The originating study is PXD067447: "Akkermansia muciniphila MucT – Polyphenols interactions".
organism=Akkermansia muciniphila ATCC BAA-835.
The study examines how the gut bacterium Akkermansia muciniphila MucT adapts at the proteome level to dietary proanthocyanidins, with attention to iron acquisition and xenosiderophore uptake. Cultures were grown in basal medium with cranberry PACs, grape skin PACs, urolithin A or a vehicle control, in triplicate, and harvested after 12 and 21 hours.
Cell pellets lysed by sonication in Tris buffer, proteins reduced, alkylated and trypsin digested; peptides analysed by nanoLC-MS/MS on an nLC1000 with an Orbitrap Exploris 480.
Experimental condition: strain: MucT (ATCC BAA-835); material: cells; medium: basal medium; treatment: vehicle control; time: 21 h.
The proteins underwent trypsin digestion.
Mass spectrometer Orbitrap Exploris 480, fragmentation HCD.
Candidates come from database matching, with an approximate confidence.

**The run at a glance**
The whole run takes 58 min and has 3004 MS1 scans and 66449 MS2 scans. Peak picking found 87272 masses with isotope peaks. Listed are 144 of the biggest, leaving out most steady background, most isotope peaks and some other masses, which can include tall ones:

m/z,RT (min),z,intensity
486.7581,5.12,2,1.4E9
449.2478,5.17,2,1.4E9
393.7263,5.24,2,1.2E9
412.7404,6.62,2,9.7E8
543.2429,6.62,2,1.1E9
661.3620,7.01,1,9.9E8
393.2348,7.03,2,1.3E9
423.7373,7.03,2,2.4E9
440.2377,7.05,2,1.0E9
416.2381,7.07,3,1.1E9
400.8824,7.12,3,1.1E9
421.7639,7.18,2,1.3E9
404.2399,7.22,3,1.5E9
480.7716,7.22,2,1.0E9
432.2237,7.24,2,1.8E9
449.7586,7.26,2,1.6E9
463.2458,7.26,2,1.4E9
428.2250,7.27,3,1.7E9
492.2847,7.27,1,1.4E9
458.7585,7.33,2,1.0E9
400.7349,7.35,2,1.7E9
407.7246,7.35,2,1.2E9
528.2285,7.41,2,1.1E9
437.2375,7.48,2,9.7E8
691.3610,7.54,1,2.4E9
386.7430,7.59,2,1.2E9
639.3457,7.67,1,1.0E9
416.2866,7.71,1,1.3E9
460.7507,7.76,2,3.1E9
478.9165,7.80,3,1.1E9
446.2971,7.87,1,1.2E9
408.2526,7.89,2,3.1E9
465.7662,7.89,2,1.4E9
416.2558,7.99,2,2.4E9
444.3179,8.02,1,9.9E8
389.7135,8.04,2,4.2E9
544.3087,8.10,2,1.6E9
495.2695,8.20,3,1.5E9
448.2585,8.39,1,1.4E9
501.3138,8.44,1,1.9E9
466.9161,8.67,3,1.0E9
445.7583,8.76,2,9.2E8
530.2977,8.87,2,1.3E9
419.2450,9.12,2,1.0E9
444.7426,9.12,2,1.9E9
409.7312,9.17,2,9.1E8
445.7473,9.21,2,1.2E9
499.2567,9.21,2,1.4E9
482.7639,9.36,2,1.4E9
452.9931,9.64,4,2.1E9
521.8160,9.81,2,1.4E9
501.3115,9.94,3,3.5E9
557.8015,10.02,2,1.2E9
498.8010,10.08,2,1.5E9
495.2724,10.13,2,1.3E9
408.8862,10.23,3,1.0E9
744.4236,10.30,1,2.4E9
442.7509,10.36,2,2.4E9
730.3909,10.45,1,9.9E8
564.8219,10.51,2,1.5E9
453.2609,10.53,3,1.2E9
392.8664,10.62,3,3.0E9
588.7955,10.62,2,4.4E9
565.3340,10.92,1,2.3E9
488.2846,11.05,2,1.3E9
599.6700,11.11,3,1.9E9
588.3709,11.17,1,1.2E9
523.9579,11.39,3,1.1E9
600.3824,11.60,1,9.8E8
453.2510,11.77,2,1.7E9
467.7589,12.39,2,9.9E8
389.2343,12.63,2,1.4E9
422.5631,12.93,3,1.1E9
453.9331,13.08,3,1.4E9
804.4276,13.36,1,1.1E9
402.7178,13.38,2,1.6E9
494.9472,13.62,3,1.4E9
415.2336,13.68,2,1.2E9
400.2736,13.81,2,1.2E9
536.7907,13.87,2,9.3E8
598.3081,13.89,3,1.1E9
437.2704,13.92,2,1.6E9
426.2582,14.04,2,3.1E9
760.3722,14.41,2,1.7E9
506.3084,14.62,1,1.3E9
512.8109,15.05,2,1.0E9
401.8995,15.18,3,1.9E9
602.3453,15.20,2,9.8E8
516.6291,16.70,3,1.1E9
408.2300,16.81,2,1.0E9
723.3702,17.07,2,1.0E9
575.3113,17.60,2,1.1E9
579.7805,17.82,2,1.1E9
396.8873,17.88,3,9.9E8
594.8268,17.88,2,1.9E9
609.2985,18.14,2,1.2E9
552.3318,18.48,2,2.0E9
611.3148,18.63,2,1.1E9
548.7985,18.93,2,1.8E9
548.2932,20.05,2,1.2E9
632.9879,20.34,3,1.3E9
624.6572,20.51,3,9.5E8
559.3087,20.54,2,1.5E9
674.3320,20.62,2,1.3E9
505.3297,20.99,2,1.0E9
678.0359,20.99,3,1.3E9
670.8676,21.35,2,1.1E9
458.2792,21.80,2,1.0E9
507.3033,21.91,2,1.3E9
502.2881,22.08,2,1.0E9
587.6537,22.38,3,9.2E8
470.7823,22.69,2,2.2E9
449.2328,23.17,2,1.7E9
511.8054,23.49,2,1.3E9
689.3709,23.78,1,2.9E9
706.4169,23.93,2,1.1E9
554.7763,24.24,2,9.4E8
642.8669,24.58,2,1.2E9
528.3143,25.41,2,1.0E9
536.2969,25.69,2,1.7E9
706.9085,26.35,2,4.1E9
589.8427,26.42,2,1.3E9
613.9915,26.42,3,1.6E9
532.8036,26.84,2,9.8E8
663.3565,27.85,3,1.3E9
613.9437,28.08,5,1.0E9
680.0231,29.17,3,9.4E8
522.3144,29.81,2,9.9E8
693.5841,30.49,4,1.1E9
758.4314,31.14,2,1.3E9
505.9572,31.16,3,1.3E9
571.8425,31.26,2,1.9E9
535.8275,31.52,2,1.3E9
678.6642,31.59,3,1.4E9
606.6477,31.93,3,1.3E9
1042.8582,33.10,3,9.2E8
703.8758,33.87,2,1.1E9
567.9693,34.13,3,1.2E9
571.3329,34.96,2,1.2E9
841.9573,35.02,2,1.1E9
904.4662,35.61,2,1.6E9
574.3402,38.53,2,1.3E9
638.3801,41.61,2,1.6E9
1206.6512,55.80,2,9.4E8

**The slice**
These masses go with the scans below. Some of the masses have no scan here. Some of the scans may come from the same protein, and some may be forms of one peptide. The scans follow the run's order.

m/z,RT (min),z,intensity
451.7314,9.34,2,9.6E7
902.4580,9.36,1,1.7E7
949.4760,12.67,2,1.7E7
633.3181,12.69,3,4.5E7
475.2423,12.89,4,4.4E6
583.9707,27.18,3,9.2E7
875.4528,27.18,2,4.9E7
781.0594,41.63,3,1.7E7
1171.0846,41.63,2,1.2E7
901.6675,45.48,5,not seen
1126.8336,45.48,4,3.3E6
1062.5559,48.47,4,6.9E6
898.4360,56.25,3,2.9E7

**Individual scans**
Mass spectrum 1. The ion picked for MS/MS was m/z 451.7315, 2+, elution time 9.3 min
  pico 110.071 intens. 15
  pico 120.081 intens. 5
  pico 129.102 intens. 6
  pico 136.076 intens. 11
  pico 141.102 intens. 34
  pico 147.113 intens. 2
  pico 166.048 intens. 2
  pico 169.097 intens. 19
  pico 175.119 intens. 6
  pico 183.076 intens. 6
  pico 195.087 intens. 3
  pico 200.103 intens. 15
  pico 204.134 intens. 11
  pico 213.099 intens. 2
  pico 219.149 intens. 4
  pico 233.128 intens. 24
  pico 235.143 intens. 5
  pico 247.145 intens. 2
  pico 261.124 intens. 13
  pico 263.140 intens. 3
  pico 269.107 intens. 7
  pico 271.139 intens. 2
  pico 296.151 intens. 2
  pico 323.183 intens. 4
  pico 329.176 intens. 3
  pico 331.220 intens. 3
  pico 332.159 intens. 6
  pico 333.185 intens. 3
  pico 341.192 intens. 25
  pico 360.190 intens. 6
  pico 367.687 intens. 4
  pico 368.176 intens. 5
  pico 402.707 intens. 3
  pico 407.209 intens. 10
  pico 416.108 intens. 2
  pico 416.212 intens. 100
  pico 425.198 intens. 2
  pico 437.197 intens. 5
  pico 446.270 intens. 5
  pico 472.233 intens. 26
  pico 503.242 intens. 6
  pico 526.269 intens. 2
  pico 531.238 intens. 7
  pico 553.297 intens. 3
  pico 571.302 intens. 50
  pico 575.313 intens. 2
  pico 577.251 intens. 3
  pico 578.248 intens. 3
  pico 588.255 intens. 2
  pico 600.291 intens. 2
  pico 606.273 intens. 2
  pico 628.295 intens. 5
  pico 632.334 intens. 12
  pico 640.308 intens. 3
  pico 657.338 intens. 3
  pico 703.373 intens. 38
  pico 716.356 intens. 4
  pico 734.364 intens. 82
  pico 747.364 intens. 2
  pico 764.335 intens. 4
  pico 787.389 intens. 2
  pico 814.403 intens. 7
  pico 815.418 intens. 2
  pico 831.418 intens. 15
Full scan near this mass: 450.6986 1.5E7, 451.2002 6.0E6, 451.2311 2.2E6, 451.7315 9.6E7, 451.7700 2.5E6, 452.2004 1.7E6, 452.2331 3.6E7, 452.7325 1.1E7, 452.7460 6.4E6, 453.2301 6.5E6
Explained peaks:
mz,ion
147.113,y1
204.134,y2
341.192,y3
472.233,y4
571.302,y5
734.364,y6
367.687,y6++
831.418,y7
416.212,y7++
169.097,b2
332.159,b3
129.102,y1-H2O
323.183,y3-H2O
141.102,a2
195.087,internal HG
233.128,internal PY-CO
235.143,internal YV-CO
261.124,internal PY
263.140,internal YV
269.107,internal MH
360.190,internal PYV
368.176,internal VMH
425.198,internal VMHG
531.238,internal YVMH
628.295,internal PYVMH
110.071,immonium H
136.076,immonium Y
Putative peptide: APYVMHGK
Est. probability: 0.99

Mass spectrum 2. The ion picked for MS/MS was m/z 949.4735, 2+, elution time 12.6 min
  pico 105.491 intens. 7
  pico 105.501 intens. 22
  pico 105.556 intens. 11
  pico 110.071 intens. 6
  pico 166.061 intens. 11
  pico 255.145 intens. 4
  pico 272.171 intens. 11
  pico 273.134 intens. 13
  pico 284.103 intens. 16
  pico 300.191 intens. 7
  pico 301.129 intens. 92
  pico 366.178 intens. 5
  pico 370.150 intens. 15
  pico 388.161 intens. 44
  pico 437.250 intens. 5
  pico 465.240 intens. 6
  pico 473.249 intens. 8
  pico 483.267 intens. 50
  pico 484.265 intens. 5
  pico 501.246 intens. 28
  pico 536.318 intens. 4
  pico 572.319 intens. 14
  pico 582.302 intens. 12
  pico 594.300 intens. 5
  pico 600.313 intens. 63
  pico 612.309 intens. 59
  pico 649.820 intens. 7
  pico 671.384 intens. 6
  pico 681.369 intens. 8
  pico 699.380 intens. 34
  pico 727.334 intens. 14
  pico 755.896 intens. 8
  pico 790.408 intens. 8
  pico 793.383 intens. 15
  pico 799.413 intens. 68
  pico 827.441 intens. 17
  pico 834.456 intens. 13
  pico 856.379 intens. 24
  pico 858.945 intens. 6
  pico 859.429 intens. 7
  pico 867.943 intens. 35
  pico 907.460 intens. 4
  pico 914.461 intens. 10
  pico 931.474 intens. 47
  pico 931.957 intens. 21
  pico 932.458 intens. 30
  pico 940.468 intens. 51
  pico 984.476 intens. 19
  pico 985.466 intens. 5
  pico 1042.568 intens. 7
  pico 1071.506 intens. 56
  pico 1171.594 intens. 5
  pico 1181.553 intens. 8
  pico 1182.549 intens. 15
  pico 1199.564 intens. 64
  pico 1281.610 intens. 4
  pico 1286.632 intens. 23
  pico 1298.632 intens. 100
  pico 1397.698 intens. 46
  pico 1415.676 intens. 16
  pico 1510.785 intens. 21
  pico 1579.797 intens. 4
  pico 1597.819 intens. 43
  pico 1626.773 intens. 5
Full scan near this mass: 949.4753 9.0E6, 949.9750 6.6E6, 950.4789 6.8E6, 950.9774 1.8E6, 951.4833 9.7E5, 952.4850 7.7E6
Explained peaks:
mz,ion
272.171,y2
483.267,y4
612.309,y5
727.334,y6
856.379,y7
984.476,y8
1071.506,y9
1199.564,y10
1298.632,y11
649.820,y11++
1397.698,y12
1510.785,y13
755.896,y13++
1597.819,y14
799.413,y14++
867.943,y15++
301.129,b2
388.161,b3
501.246,b4
600.313,b5
699.380,b6
827.441,b7
1042.568,b9
1286.632,b11
1415.676,b12
1626.773,b14
255.145,y2-NH3
594.300,y5-H2O
1181.553,y10-H2O
1281.610,y11-NH3
1579.797,y14-H2O
790.408,y14-H2O++
859.429,y15-NH3++
370.150,b3-H2O
582.302,b5-H2O
681.369,b6-H2O
273.134,a2
473.249,a4
572.319,a5
671.384,a6
940.468,precursor-H2O++
300.191,internal SLV
437.250,internal HSLV
110.071,immonium H
Putative peptide: YHSLVVQSKEDEPNPR
Est. probability: 0.99

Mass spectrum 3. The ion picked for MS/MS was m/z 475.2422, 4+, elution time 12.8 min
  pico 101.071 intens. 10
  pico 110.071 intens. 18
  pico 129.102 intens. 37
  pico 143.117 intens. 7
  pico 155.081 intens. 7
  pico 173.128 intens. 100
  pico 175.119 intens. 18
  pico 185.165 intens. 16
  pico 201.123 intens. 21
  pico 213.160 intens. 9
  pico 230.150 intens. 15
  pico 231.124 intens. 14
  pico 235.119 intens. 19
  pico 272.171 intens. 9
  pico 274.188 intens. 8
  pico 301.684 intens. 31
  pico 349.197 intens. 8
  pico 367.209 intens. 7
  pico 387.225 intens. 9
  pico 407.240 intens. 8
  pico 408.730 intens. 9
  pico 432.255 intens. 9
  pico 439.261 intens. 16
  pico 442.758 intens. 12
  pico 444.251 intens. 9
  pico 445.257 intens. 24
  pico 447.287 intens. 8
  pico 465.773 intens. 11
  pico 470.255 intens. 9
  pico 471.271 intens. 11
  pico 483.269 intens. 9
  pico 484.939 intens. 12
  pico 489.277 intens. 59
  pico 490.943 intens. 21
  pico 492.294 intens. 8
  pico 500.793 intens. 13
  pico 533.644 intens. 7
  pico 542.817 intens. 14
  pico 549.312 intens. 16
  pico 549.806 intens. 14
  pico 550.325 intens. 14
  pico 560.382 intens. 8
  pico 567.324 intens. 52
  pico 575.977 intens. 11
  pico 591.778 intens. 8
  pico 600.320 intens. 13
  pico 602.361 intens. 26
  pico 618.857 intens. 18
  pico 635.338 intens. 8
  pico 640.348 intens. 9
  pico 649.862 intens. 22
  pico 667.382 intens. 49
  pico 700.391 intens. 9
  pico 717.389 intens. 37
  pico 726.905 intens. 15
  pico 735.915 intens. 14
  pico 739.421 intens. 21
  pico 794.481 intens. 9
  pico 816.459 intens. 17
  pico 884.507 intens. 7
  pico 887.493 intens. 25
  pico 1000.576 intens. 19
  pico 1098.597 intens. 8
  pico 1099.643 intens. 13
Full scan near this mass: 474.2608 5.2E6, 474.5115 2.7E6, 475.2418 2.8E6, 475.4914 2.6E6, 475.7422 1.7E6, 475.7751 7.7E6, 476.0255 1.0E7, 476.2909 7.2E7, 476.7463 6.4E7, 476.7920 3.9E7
Same neutral mass as scan 2, at another charge and at about the same time. Recurring here: that scan's b5, y2 and y4.
Explained peaks:
mz,ion
175.119,y1
272.171,y2
483.269,y4
600.320,b5
591.778,y10-NH3++
101.071,immonium Q
110.071,immonium H
Putative peptide: YHSLVVQSKEDEPNPR
Est. probability: 0.90

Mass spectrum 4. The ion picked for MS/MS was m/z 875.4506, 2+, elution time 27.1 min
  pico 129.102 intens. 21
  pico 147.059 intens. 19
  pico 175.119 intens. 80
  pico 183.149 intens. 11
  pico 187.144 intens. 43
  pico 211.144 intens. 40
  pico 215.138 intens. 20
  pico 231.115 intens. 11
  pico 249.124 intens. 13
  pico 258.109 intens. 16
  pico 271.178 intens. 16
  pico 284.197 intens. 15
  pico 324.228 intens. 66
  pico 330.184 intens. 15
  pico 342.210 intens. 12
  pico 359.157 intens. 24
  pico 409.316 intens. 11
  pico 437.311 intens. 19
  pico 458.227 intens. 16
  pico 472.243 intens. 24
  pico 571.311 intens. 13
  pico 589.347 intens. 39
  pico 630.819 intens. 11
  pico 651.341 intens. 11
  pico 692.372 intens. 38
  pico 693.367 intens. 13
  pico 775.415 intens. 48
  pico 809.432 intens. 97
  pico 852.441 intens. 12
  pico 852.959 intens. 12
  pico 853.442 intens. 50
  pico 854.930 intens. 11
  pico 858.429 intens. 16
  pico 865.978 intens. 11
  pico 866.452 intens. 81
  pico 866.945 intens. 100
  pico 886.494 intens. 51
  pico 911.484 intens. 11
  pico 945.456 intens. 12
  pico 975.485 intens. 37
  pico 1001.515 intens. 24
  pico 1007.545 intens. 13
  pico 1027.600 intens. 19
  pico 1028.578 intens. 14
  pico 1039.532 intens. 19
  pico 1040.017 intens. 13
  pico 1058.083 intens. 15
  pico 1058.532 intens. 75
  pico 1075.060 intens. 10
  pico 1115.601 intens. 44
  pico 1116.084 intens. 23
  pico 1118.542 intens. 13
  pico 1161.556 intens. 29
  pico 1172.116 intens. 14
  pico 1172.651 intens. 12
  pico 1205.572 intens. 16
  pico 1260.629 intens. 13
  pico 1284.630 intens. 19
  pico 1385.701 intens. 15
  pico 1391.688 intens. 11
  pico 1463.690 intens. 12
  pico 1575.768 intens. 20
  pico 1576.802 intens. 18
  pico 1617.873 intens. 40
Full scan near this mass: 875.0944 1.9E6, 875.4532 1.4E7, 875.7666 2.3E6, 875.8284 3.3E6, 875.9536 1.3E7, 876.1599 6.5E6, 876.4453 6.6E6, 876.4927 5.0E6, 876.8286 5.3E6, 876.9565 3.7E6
Explained peaks:
mz,ion
175.119,y1
589.347,y5
775.415,y7
1001.515,y9
1058.532,y10
651.341,y12++
249.124,b2
692.372,b6
975.485,b9
1161.556,b11
1260.629,b12
630.819,b12++
1391.688,b13
1575.768,b15
271.178,y2-NH3
342.210,y3-NH3
1284.630,y12-NH3
1385.701,y13-NH3
231.115,b2-H2O
330.184,b3-H2O
866.452,precursor-H2O++
866.945,precursor-NH3++
Putative peptide: FTVTSRGPEGEVMALR
Est. probability: 0.99

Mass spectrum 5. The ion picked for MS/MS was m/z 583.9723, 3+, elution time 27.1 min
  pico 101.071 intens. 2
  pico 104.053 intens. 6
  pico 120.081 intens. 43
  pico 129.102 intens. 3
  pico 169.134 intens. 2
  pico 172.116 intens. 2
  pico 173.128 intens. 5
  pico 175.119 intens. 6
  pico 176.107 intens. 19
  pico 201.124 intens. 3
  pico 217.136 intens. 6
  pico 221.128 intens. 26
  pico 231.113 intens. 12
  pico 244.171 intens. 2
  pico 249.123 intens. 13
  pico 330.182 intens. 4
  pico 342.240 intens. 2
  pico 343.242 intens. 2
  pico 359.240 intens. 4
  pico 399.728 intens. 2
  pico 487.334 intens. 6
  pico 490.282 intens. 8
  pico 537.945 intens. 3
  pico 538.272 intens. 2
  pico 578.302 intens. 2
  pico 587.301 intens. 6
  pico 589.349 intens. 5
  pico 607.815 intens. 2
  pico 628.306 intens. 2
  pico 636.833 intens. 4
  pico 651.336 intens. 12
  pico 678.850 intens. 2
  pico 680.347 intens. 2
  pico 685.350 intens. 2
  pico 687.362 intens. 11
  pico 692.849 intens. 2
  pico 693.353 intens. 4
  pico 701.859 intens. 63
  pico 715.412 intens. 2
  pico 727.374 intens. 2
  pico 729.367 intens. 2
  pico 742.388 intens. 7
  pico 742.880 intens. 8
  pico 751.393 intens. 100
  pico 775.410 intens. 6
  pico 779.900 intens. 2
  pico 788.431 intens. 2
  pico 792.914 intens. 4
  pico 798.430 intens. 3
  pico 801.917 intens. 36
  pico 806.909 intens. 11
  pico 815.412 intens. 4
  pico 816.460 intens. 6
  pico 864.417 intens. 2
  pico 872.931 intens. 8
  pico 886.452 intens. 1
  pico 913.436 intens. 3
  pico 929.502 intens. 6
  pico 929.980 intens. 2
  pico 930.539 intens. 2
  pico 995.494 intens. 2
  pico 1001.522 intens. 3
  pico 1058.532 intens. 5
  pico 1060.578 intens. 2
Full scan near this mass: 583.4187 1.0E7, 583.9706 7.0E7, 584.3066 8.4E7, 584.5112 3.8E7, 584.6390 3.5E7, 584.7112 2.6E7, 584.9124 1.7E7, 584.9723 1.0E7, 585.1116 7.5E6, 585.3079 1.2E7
Same neutral mass as scan 4, in a different charge state and at about the same time. Shared peaks include that scan's b2, y1, y5, y7, y10 and y12++.
Explained peaks:
mz,ion
175.119,y1
359.240,y3
490.282,y4
589.349,y5
775.410,y7
1058.532,y10
607.815,y11++
651.336,y12++
701.859,y13++
751.393,y14++
801.917,y15++
249.123,b2
886.452,y8-H2O
692.849,y13-H2O++
742.388,y14-H2O++
742.880,y14-NH3++
792.914,y15-H2O++
231.113,b2-H2O
330.182,b3-H2O
221.128,a2
173.128,internal TV-CO
201.124,internal TV
104.053,immonium M
120.081,immonium F
Putative peptide: FTVTSRGPEGEVMALR
Est. probability: 0.99
Probably co-isolated: IGFKPTATLMIDQQTVNRDGEDARLK/5 at m/z 584.31, with y4 487.334, b7 715.412, y7 788.431, b8 816.460

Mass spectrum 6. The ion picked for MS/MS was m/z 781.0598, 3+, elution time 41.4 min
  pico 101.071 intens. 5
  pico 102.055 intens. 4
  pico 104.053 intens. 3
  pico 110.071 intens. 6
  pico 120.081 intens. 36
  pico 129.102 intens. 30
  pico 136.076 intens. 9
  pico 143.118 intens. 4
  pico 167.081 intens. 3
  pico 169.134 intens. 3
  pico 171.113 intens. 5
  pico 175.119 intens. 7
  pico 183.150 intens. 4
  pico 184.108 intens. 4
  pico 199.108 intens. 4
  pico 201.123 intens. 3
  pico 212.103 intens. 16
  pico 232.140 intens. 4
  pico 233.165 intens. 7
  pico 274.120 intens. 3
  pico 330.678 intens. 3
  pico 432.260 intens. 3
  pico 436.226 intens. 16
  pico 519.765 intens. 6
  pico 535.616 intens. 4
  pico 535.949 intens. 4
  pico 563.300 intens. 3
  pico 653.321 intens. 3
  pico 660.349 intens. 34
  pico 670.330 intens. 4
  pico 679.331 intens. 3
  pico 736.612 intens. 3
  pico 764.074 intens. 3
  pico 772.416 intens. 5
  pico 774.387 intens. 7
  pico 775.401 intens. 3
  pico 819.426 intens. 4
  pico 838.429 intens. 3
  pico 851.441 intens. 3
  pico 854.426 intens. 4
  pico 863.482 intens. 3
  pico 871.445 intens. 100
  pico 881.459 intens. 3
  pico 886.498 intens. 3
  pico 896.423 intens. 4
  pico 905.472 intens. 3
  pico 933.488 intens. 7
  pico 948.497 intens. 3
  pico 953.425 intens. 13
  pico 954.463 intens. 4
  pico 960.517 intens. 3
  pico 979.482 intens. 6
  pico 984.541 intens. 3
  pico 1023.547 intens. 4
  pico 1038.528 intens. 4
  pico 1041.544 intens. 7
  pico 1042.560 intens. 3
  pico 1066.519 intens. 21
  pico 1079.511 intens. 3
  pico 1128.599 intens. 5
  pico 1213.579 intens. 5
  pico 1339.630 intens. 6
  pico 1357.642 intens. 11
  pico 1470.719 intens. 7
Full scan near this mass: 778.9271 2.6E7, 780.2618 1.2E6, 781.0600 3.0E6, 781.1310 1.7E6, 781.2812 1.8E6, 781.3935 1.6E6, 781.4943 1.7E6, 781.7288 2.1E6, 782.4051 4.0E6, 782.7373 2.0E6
Explained peaks:
mz,ion
175.119,y1
232.140,y2
432.260,y4
563.300,y5
660.349,y6
330.678,y6++
774.387,y7
871.445,y8
436.226,y8++
984.541,y9
1041.544,y10
1128.599,y11
653.321,b6
896.423,b9
953.425,b10
1066.519,b11
1213.579,b12
1357.642,b14
679.331,b14++
1470.719,b15
854.426,y8-NH3
1023.547,y10-H2O
1339.630,b14-H2O
670.330,b14-H2O++
775.401,b16-H2O++
143.118,internal GL-CO
171.113,internal GL
184.108,internal PN-CO
201.123,internal TV
212.103,internal PN
104.053,immonium M
110.071,immonium H
120.081,immonium F
Putative peptide: SSDIIHDGAGLFSGLPNPMTVGR
Est. probability: 0.99

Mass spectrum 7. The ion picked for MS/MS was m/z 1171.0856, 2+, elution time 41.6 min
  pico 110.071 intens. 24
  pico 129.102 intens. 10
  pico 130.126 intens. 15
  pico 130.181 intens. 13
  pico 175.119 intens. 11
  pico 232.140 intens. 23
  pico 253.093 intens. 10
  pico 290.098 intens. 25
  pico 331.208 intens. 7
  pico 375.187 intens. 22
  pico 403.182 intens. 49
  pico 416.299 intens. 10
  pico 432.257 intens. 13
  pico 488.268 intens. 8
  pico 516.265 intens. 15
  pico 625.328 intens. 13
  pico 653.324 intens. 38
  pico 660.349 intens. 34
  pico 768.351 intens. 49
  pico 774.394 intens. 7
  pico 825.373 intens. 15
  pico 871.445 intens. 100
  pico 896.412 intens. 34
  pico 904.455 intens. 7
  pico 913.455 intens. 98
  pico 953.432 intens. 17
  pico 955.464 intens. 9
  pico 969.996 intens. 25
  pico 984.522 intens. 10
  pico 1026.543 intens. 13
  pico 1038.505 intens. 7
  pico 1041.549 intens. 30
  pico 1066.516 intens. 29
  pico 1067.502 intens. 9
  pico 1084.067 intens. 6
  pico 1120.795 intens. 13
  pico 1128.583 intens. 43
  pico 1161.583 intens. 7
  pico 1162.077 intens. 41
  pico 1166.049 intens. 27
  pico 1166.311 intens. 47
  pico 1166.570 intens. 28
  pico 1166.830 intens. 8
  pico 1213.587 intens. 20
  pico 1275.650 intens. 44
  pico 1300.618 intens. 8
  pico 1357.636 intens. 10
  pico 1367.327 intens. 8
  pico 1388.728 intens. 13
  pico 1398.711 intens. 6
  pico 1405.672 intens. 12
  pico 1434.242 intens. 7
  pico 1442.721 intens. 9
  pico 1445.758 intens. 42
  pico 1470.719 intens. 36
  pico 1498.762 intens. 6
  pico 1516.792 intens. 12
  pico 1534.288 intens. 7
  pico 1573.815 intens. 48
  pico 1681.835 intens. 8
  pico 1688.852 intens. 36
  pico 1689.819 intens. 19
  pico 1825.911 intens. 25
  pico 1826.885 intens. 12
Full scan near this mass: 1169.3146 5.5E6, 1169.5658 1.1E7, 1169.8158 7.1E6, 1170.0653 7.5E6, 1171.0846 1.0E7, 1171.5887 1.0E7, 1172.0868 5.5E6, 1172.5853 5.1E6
The same neutral mass as scan 6, at another charge and at about the same time. Shared peaks include scan 6's y2, y4, y6, y7, y8, y9, y10 and y11.
Explained peaks:
mz,ion
175.119,y1
232.140,y2
331.208,y3
432.257,y4
660.349,y6
774.394,y7
871.445,y8
984.522,y9
1041.549,y10
1128.583,y11
1275.650,y12
1388.728,y13
1445.758,y14
1516.792,y15
1573.815,y16
1688.852,y17
1825.911,y18
913.455,y18++
969.996,y19++
1026.543,y20++
290.098,b3
403.182,b4
516.265,b5
653.324,b6
768.351,b7
825.373,b8
896.412,b9
953.432,b10
1066.516,b11
1213.587,b12
1300.618,b13
1357.636,b14
1470.719,b15
955.464,b19++
904.455,y18-H2O++
375.187,a4
488.268,a5
625.328,a6
1442.721,a15
1162.077,precursor-H2O++
253.093,internal HD
110.071,immonium H
Putative peptide: SSDIIHDGAGLFSGLPNPMTVGR
Est. probability: 0.99

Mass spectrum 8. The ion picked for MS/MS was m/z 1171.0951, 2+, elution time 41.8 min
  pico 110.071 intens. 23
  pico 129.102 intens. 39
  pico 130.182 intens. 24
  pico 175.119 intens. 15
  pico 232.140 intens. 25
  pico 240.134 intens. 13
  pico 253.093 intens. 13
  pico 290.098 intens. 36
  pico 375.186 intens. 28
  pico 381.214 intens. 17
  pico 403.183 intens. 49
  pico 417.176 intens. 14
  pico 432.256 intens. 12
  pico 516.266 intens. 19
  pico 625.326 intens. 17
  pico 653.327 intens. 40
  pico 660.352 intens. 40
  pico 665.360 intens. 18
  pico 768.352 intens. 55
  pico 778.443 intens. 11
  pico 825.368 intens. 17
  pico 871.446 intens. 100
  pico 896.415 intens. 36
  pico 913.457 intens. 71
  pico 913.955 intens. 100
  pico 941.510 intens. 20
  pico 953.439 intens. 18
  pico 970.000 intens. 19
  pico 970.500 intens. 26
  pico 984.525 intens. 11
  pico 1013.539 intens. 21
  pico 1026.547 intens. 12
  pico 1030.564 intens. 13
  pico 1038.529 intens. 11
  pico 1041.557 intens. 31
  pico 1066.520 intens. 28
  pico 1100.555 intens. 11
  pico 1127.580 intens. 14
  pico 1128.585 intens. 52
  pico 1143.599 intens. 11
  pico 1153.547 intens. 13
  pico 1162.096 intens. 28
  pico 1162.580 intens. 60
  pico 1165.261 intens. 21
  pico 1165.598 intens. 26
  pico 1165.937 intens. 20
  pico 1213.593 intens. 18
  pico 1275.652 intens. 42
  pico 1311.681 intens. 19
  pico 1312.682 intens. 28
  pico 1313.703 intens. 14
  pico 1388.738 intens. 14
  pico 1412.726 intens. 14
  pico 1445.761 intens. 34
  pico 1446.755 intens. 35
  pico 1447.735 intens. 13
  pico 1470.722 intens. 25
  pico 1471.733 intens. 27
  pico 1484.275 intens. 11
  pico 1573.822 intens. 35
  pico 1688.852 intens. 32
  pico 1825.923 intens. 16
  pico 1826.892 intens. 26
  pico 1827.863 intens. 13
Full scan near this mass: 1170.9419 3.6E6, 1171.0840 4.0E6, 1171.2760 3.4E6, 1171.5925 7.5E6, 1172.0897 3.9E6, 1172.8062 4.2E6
Same neutral mass as scan 6, in a different charge state and at about the same time. The peaks in common include that scan's y1, y2, y4, y6, y8, y9, y10 and y11.
Explained peaks:
mz,ion
175.119,y1
232.140,y2
432.256,y4
660.352,y6
871.446,y8
984.525,y9
1041.557,y10
1128.585,y11
1275.652,y12
1388.738,y13
1445.761,y14
1573.822,y16
1688.852,y17
1825.923,y18
913.457,y18++
970.000,y19++
1026.547,y20++
1127.580,y22++
290.098,b3
403.183,b4
516.266,b5
653.327,b6
768.352,b7
825.368,b8
896.415,b9
953.439,b10
1066.520,b11
1213.593,b12
1470.722,b15
375.186,a4
1038.529,a11
1162.096,precursor-H2O++
1162.580,precursor-NH3++
253.093,internal HD
110.071,immonium H
913.955,y18++ isotope
970.500,y19++ isotope
1446.755,y14 isotope
1471.733,b15 isotope
Putative peptide: SSDIIHDGAGLFSGLPNPMTVGR
Est. probability: 0.90
Probably co-isolated: MGVEKDAASGLALLEKAANGGNTPSSVYLGNIYAK/3 at m/z 1170.61, with y3 381.214, y6 665.360, y7 778.443, y8 941.510

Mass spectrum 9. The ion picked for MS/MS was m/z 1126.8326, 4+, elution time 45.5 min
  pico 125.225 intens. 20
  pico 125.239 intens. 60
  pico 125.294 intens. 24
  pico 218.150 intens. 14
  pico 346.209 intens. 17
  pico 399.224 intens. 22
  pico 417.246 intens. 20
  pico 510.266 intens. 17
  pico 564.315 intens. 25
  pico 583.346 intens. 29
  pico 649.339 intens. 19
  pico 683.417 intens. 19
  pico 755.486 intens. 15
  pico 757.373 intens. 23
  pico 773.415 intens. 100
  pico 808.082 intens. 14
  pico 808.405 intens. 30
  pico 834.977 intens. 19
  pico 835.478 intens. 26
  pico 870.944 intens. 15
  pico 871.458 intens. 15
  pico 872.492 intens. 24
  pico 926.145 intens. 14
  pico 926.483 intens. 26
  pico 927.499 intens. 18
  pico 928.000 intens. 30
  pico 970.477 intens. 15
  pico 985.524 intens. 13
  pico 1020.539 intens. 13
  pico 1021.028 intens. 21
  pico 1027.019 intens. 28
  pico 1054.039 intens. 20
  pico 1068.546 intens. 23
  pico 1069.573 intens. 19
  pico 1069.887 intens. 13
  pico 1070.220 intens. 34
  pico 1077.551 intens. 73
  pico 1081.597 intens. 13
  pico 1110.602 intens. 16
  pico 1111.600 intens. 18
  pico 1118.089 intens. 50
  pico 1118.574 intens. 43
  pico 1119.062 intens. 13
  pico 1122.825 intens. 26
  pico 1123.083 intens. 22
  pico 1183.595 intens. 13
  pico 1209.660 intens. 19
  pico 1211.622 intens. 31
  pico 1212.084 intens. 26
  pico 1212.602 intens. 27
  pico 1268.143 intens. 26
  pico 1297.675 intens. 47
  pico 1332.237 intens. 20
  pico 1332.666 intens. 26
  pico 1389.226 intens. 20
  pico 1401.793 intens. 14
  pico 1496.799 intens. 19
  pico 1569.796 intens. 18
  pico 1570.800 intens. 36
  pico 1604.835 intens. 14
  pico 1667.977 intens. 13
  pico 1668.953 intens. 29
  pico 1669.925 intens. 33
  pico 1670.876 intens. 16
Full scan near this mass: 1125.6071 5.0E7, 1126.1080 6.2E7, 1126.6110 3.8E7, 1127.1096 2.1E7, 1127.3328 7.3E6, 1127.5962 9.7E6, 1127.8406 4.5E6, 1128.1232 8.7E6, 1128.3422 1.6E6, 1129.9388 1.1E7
Explained peaks:
mz,ion
773.415,y7
872.492,y8
1297.675,y12
649.339,y12++
808.405,y15++
985.524,y18++
757.373,b12++
970.477,b16++
1027.019,b17++
1077.551,b18++
808.082,b21+++
1268.143,b22++
926.145,b24+++
1069.887,b28+++
1183.595,y11-NH3
1068.546,b18-H2O++
510.266,internal PNGLQ
926.483,b24+++ isotope
1070.220,b28+++ isotope
Putative peptide: YNDRPWVGIQFHPESILTPNGLQLLGNFPDNVVPSGQKEK
Est. probability: 0.90
Probably co-isolated: VLADLAVSDEKAFDVIFAQAK/2 at m/z 1125.61, with y2 218.150, y3 346.209, b4 399.224, y4 417.246, y5 564.315, b6 583.346

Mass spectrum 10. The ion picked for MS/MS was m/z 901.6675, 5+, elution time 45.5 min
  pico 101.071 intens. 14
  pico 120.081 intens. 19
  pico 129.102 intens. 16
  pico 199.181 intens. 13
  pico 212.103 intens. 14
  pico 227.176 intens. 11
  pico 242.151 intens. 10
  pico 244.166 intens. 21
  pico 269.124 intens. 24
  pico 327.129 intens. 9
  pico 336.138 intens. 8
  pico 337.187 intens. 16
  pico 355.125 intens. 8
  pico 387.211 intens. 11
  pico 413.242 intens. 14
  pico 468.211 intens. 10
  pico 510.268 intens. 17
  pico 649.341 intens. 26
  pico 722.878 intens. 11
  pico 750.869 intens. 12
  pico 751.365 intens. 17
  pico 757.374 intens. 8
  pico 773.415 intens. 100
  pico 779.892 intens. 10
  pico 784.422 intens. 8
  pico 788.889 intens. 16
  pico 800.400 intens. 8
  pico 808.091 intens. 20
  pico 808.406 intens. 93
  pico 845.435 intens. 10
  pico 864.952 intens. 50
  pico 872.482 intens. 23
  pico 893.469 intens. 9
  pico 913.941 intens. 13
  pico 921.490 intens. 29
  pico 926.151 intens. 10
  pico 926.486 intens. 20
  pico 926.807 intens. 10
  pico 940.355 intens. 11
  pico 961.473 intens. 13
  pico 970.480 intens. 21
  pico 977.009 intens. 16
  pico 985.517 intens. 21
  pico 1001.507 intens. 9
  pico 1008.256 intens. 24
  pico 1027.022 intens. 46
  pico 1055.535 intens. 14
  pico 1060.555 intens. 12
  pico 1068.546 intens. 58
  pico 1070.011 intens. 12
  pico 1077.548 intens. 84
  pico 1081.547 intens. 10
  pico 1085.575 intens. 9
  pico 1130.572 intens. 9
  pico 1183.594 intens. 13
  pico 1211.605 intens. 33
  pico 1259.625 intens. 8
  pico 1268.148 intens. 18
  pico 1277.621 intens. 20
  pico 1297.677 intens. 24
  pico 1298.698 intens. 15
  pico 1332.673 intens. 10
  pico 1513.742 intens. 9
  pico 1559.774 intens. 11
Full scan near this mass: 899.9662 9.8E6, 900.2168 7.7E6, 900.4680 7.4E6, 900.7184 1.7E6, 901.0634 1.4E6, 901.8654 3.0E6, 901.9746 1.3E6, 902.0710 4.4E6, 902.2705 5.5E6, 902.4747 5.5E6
The same neutral mass as scan 9, in a different charge state and at about the same time. Shared peaks include that scan's b22++, b24+++, y7, y8, y12, y12++, y15++ and y18++.
Explained peaks:
mz,ion
773.415,y7
387.211,y7++
872.482,y8
1297.677,y12
649.341,y12++
722.878,y13++
779.892,y14++
808.406,y15++
864.952,y16++
921.490,y17++
985.517,y18++
784.422,y22+++
1513.742,b12
757.374,b12++
913.941,b15++
970.480,b16++
1027.022,b17++
1077.548,b18++
1211.605,b21++
1268.148,b22++
926.151,b24+++
129.102,y1-H2O
1183.594,y11-NH3
977.009,y18-NH3++
961.473,b16-H2O++
1068.546,b18-H2O++
1259.625,b22-NH3++
199.181,internal IL-CO
212.103,internal PN
227.176,internal IL
242.151,internal IQ
269.124,internal PNG
327.129,internal PDN
510.268,internal PNGLQ
101.071,immonium Q
120.081,immonium F
926.486,b24+++ isotope
Putative peptide: YNDRPWVGIQFHPESILTPNGLQLLGNFPDNVVPSGQKEK
Est. probability: 0.90

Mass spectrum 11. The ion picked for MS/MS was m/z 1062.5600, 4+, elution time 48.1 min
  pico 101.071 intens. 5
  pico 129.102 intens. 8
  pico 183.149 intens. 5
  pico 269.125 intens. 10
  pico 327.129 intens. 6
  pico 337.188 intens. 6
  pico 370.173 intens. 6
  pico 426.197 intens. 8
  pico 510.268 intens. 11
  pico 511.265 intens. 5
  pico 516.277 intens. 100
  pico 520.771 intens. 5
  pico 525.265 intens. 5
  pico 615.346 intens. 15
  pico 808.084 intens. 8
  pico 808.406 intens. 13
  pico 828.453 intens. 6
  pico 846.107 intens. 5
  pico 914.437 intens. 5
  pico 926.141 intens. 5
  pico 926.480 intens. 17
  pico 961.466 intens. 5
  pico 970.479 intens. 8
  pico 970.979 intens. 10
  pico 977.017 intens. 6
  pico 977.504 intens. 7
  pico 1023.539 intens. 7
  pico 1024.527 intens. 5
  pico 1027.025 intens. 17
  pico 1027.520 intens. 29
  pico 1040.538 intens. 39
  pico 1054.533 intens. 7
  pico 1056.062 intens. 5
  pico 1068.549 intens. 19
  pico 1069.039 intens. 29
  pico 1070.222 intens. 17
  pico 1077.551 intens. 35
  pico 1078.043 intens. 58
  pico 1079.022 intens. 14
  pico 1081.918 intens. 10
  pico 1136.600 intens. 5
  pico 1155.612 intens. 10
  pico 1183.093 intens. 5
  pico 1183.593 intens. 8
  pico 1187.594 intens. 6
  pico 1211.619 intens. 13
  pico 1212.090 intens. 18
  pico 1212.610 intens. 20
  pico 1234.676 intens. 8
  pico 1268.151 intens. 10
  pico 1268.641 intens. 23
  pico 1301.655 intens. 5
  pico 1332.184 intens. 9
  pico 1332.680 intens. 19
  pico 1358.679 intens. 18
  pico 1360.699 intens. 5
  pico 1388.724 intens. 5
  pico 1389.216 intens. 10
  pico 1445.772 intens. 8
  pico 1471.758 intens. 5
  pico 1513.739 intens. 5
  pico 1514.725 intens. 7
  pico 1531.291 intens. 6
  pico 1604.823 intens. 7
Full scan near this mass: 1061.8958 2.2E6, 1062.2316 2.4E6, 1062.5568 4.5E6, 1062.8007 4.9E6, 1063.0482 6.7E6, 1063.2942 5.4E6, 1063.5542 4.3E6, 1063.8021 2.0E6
Compared with scan 10, this peptide measures about 257.09 Da lighter. The peaks in common include scan 10's b12, b16++, b17++, b18++, b21++, b22++ and b24+++.
Explained peaks:
mz,ion
516.277,y5
615.346,y6
828.453,y8
1040.538,y10
520.771,y10++
1187.594,y11
1301.655,y12
1358.679,y13
1471.758,y14
1513.739,b12
970.479,b16++
1027.025,b17++
1077.551,b18++
1183.093,b20++
1211.619,b21++
808.084,b21+++
1268.151,b22++
1332.184,b23++
1388.724,b24++
926.141,b24+++
129.102,y1-H2O
961.466,b16-H2O++
1068.549,b18-H2O++
1069.039,b18-NH3++
269.125,internal PNG
327.129,internal PDN
370.173,internal TPNG
426.197,internal PDNV
510.268,internal PNGLQ
525.265,internal PDNVV
101.071,immonium Q
970.979,b16++ isotope
1027.520,b17++ isotope
1078.043,b18++ isotope
1183.593,b20++ isotope
1332.680,b23++ isotope
1389.216,b24++ isotope
Putative peptide: YNDRPWVGIQFHPESILTPNGLQLLGNFPDNVVPSGQK
Est. probability: 0.90

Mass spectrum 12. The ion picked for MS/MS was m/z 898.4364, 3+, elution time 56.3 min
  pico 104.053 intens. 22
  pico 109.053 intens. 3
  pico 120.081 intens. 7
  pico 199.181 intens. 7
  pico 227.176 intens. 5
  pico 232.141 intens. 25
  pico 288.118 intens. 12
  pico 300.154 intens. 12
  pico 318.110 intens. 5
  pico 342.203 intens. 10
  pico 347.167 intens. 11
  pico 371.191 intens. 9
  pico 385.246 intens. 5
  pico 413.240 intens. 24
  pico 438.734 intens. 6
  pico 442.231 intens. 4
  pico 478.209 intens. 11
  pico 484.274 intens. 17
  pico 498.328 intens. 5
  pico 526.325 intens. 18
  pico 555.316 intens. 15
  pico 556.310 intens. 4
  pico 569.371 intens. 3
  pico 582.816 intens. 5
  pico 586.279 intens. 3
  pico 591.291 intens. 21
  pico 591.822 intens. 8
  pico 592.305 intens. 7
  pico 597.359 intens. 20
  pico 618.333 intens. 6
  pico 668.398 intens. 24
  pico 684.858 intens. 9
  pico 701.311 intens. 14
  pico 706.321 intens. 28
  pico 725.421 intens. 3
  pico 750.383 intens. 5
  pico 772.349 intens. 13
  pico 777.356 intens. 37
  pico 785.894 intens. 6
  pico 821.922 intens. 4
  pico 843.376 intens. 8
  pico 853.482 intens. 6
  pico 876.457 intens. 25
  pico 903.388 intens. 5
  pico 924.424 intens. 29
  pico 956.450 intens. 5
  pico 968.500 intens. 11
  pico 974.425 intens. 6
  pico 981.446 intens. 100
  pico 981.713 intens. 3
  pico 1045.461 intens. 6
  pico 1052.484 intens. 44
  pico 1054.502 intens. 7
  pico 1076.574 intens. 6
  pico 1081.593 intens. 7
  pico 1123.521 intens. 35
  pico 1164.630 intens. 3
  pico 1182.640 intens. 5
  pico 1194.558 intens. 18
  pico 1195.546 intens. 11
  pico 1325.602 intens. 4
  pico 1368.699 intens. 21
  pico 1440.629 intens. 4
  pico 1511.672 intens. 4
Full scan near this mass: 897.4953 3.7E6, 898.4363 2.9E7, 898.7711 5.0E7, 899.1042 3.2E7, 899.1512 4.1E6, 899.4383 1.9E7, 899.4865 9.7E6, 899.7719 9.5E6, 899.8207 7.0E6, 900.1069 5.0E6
Explained peaks:
mz,ion
232.141,y2
347.167,y3
478.209,y4
591.291,y5
706.321,y6
777.356,y7
924.424,y8
981.446,y9
1052.484,y10
1123.521,y11
1194.558,y12
1325.602,y13
1440.629,y14
1511.672,y15
227.176,b2
342.203,b3
413.240,b4
526.325,b5
597.359,b6
668.398,b7
725.421,b8
853.482,b9
968.500,b10
1081.593,b11
1182.640,b12
1368.699,b14
1164.630,b12-H2O
199.181,a2
385.246,a4
498.328,a5
288.118,internal TAD
300.154,internal LDA
318.110,internal ADM
371.191,internal DALA
104.053,immonium M
120.081,immonium F
Putative peptide: ILDALAAGQDLTADMAAAGFADIMDGR
Est. probability: 0.99

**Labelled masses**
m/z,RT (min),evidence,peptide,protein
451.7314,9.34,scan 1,APYVMHGK,trpD
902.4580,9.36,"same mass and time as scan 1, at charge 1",APYVMHGK,trpD
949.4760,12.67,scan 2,YHSLVVQSKEDEPNPR,trpD
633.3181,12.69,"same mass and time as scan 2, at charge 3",YHSLVVQSKEDEPNPR,trpD
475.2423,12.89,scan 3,YHSLVVQSKEDEPNPR,trpD
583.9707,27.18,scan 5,FTVTSRGPEGEVMALR,trpD
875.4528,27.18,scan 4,FTVTSRGPEGEVMALR,trpD
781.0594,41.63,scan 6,SSDIIHDGAGLFSGLPNPMTVGR,trpD
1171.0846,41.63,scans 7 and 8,SSDIIHDGAGLFSGLPNPMTVGR,trpD
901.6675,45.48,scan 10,YNDRPWVGIQFHPESILTPNGLQLLGNFPDNVVPSGQKEK,trpD
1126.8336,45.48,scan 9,YNDRPWVGIQFHPESILTPNGLQLLGNFPDNVVPSGQKEK,trpD
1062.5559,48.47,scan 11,YNDRPWVGIQFHPESILTPNGLQLLGNFPDNVVPSGQK,trpD
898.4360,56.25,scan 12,ILDALAAGQDLTADMAAAGFADIMDGR,trpD

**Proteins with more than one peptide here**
- Scans 1, 2, 3, 4, 5, 6, 7, 8, 9, 10, 11 and 12: 7 peptides of Anthranilate phosphoribosyltransferase (trpD, B2ULG6). These scans cover residues 97-199 and 204-230 of its 530 residues.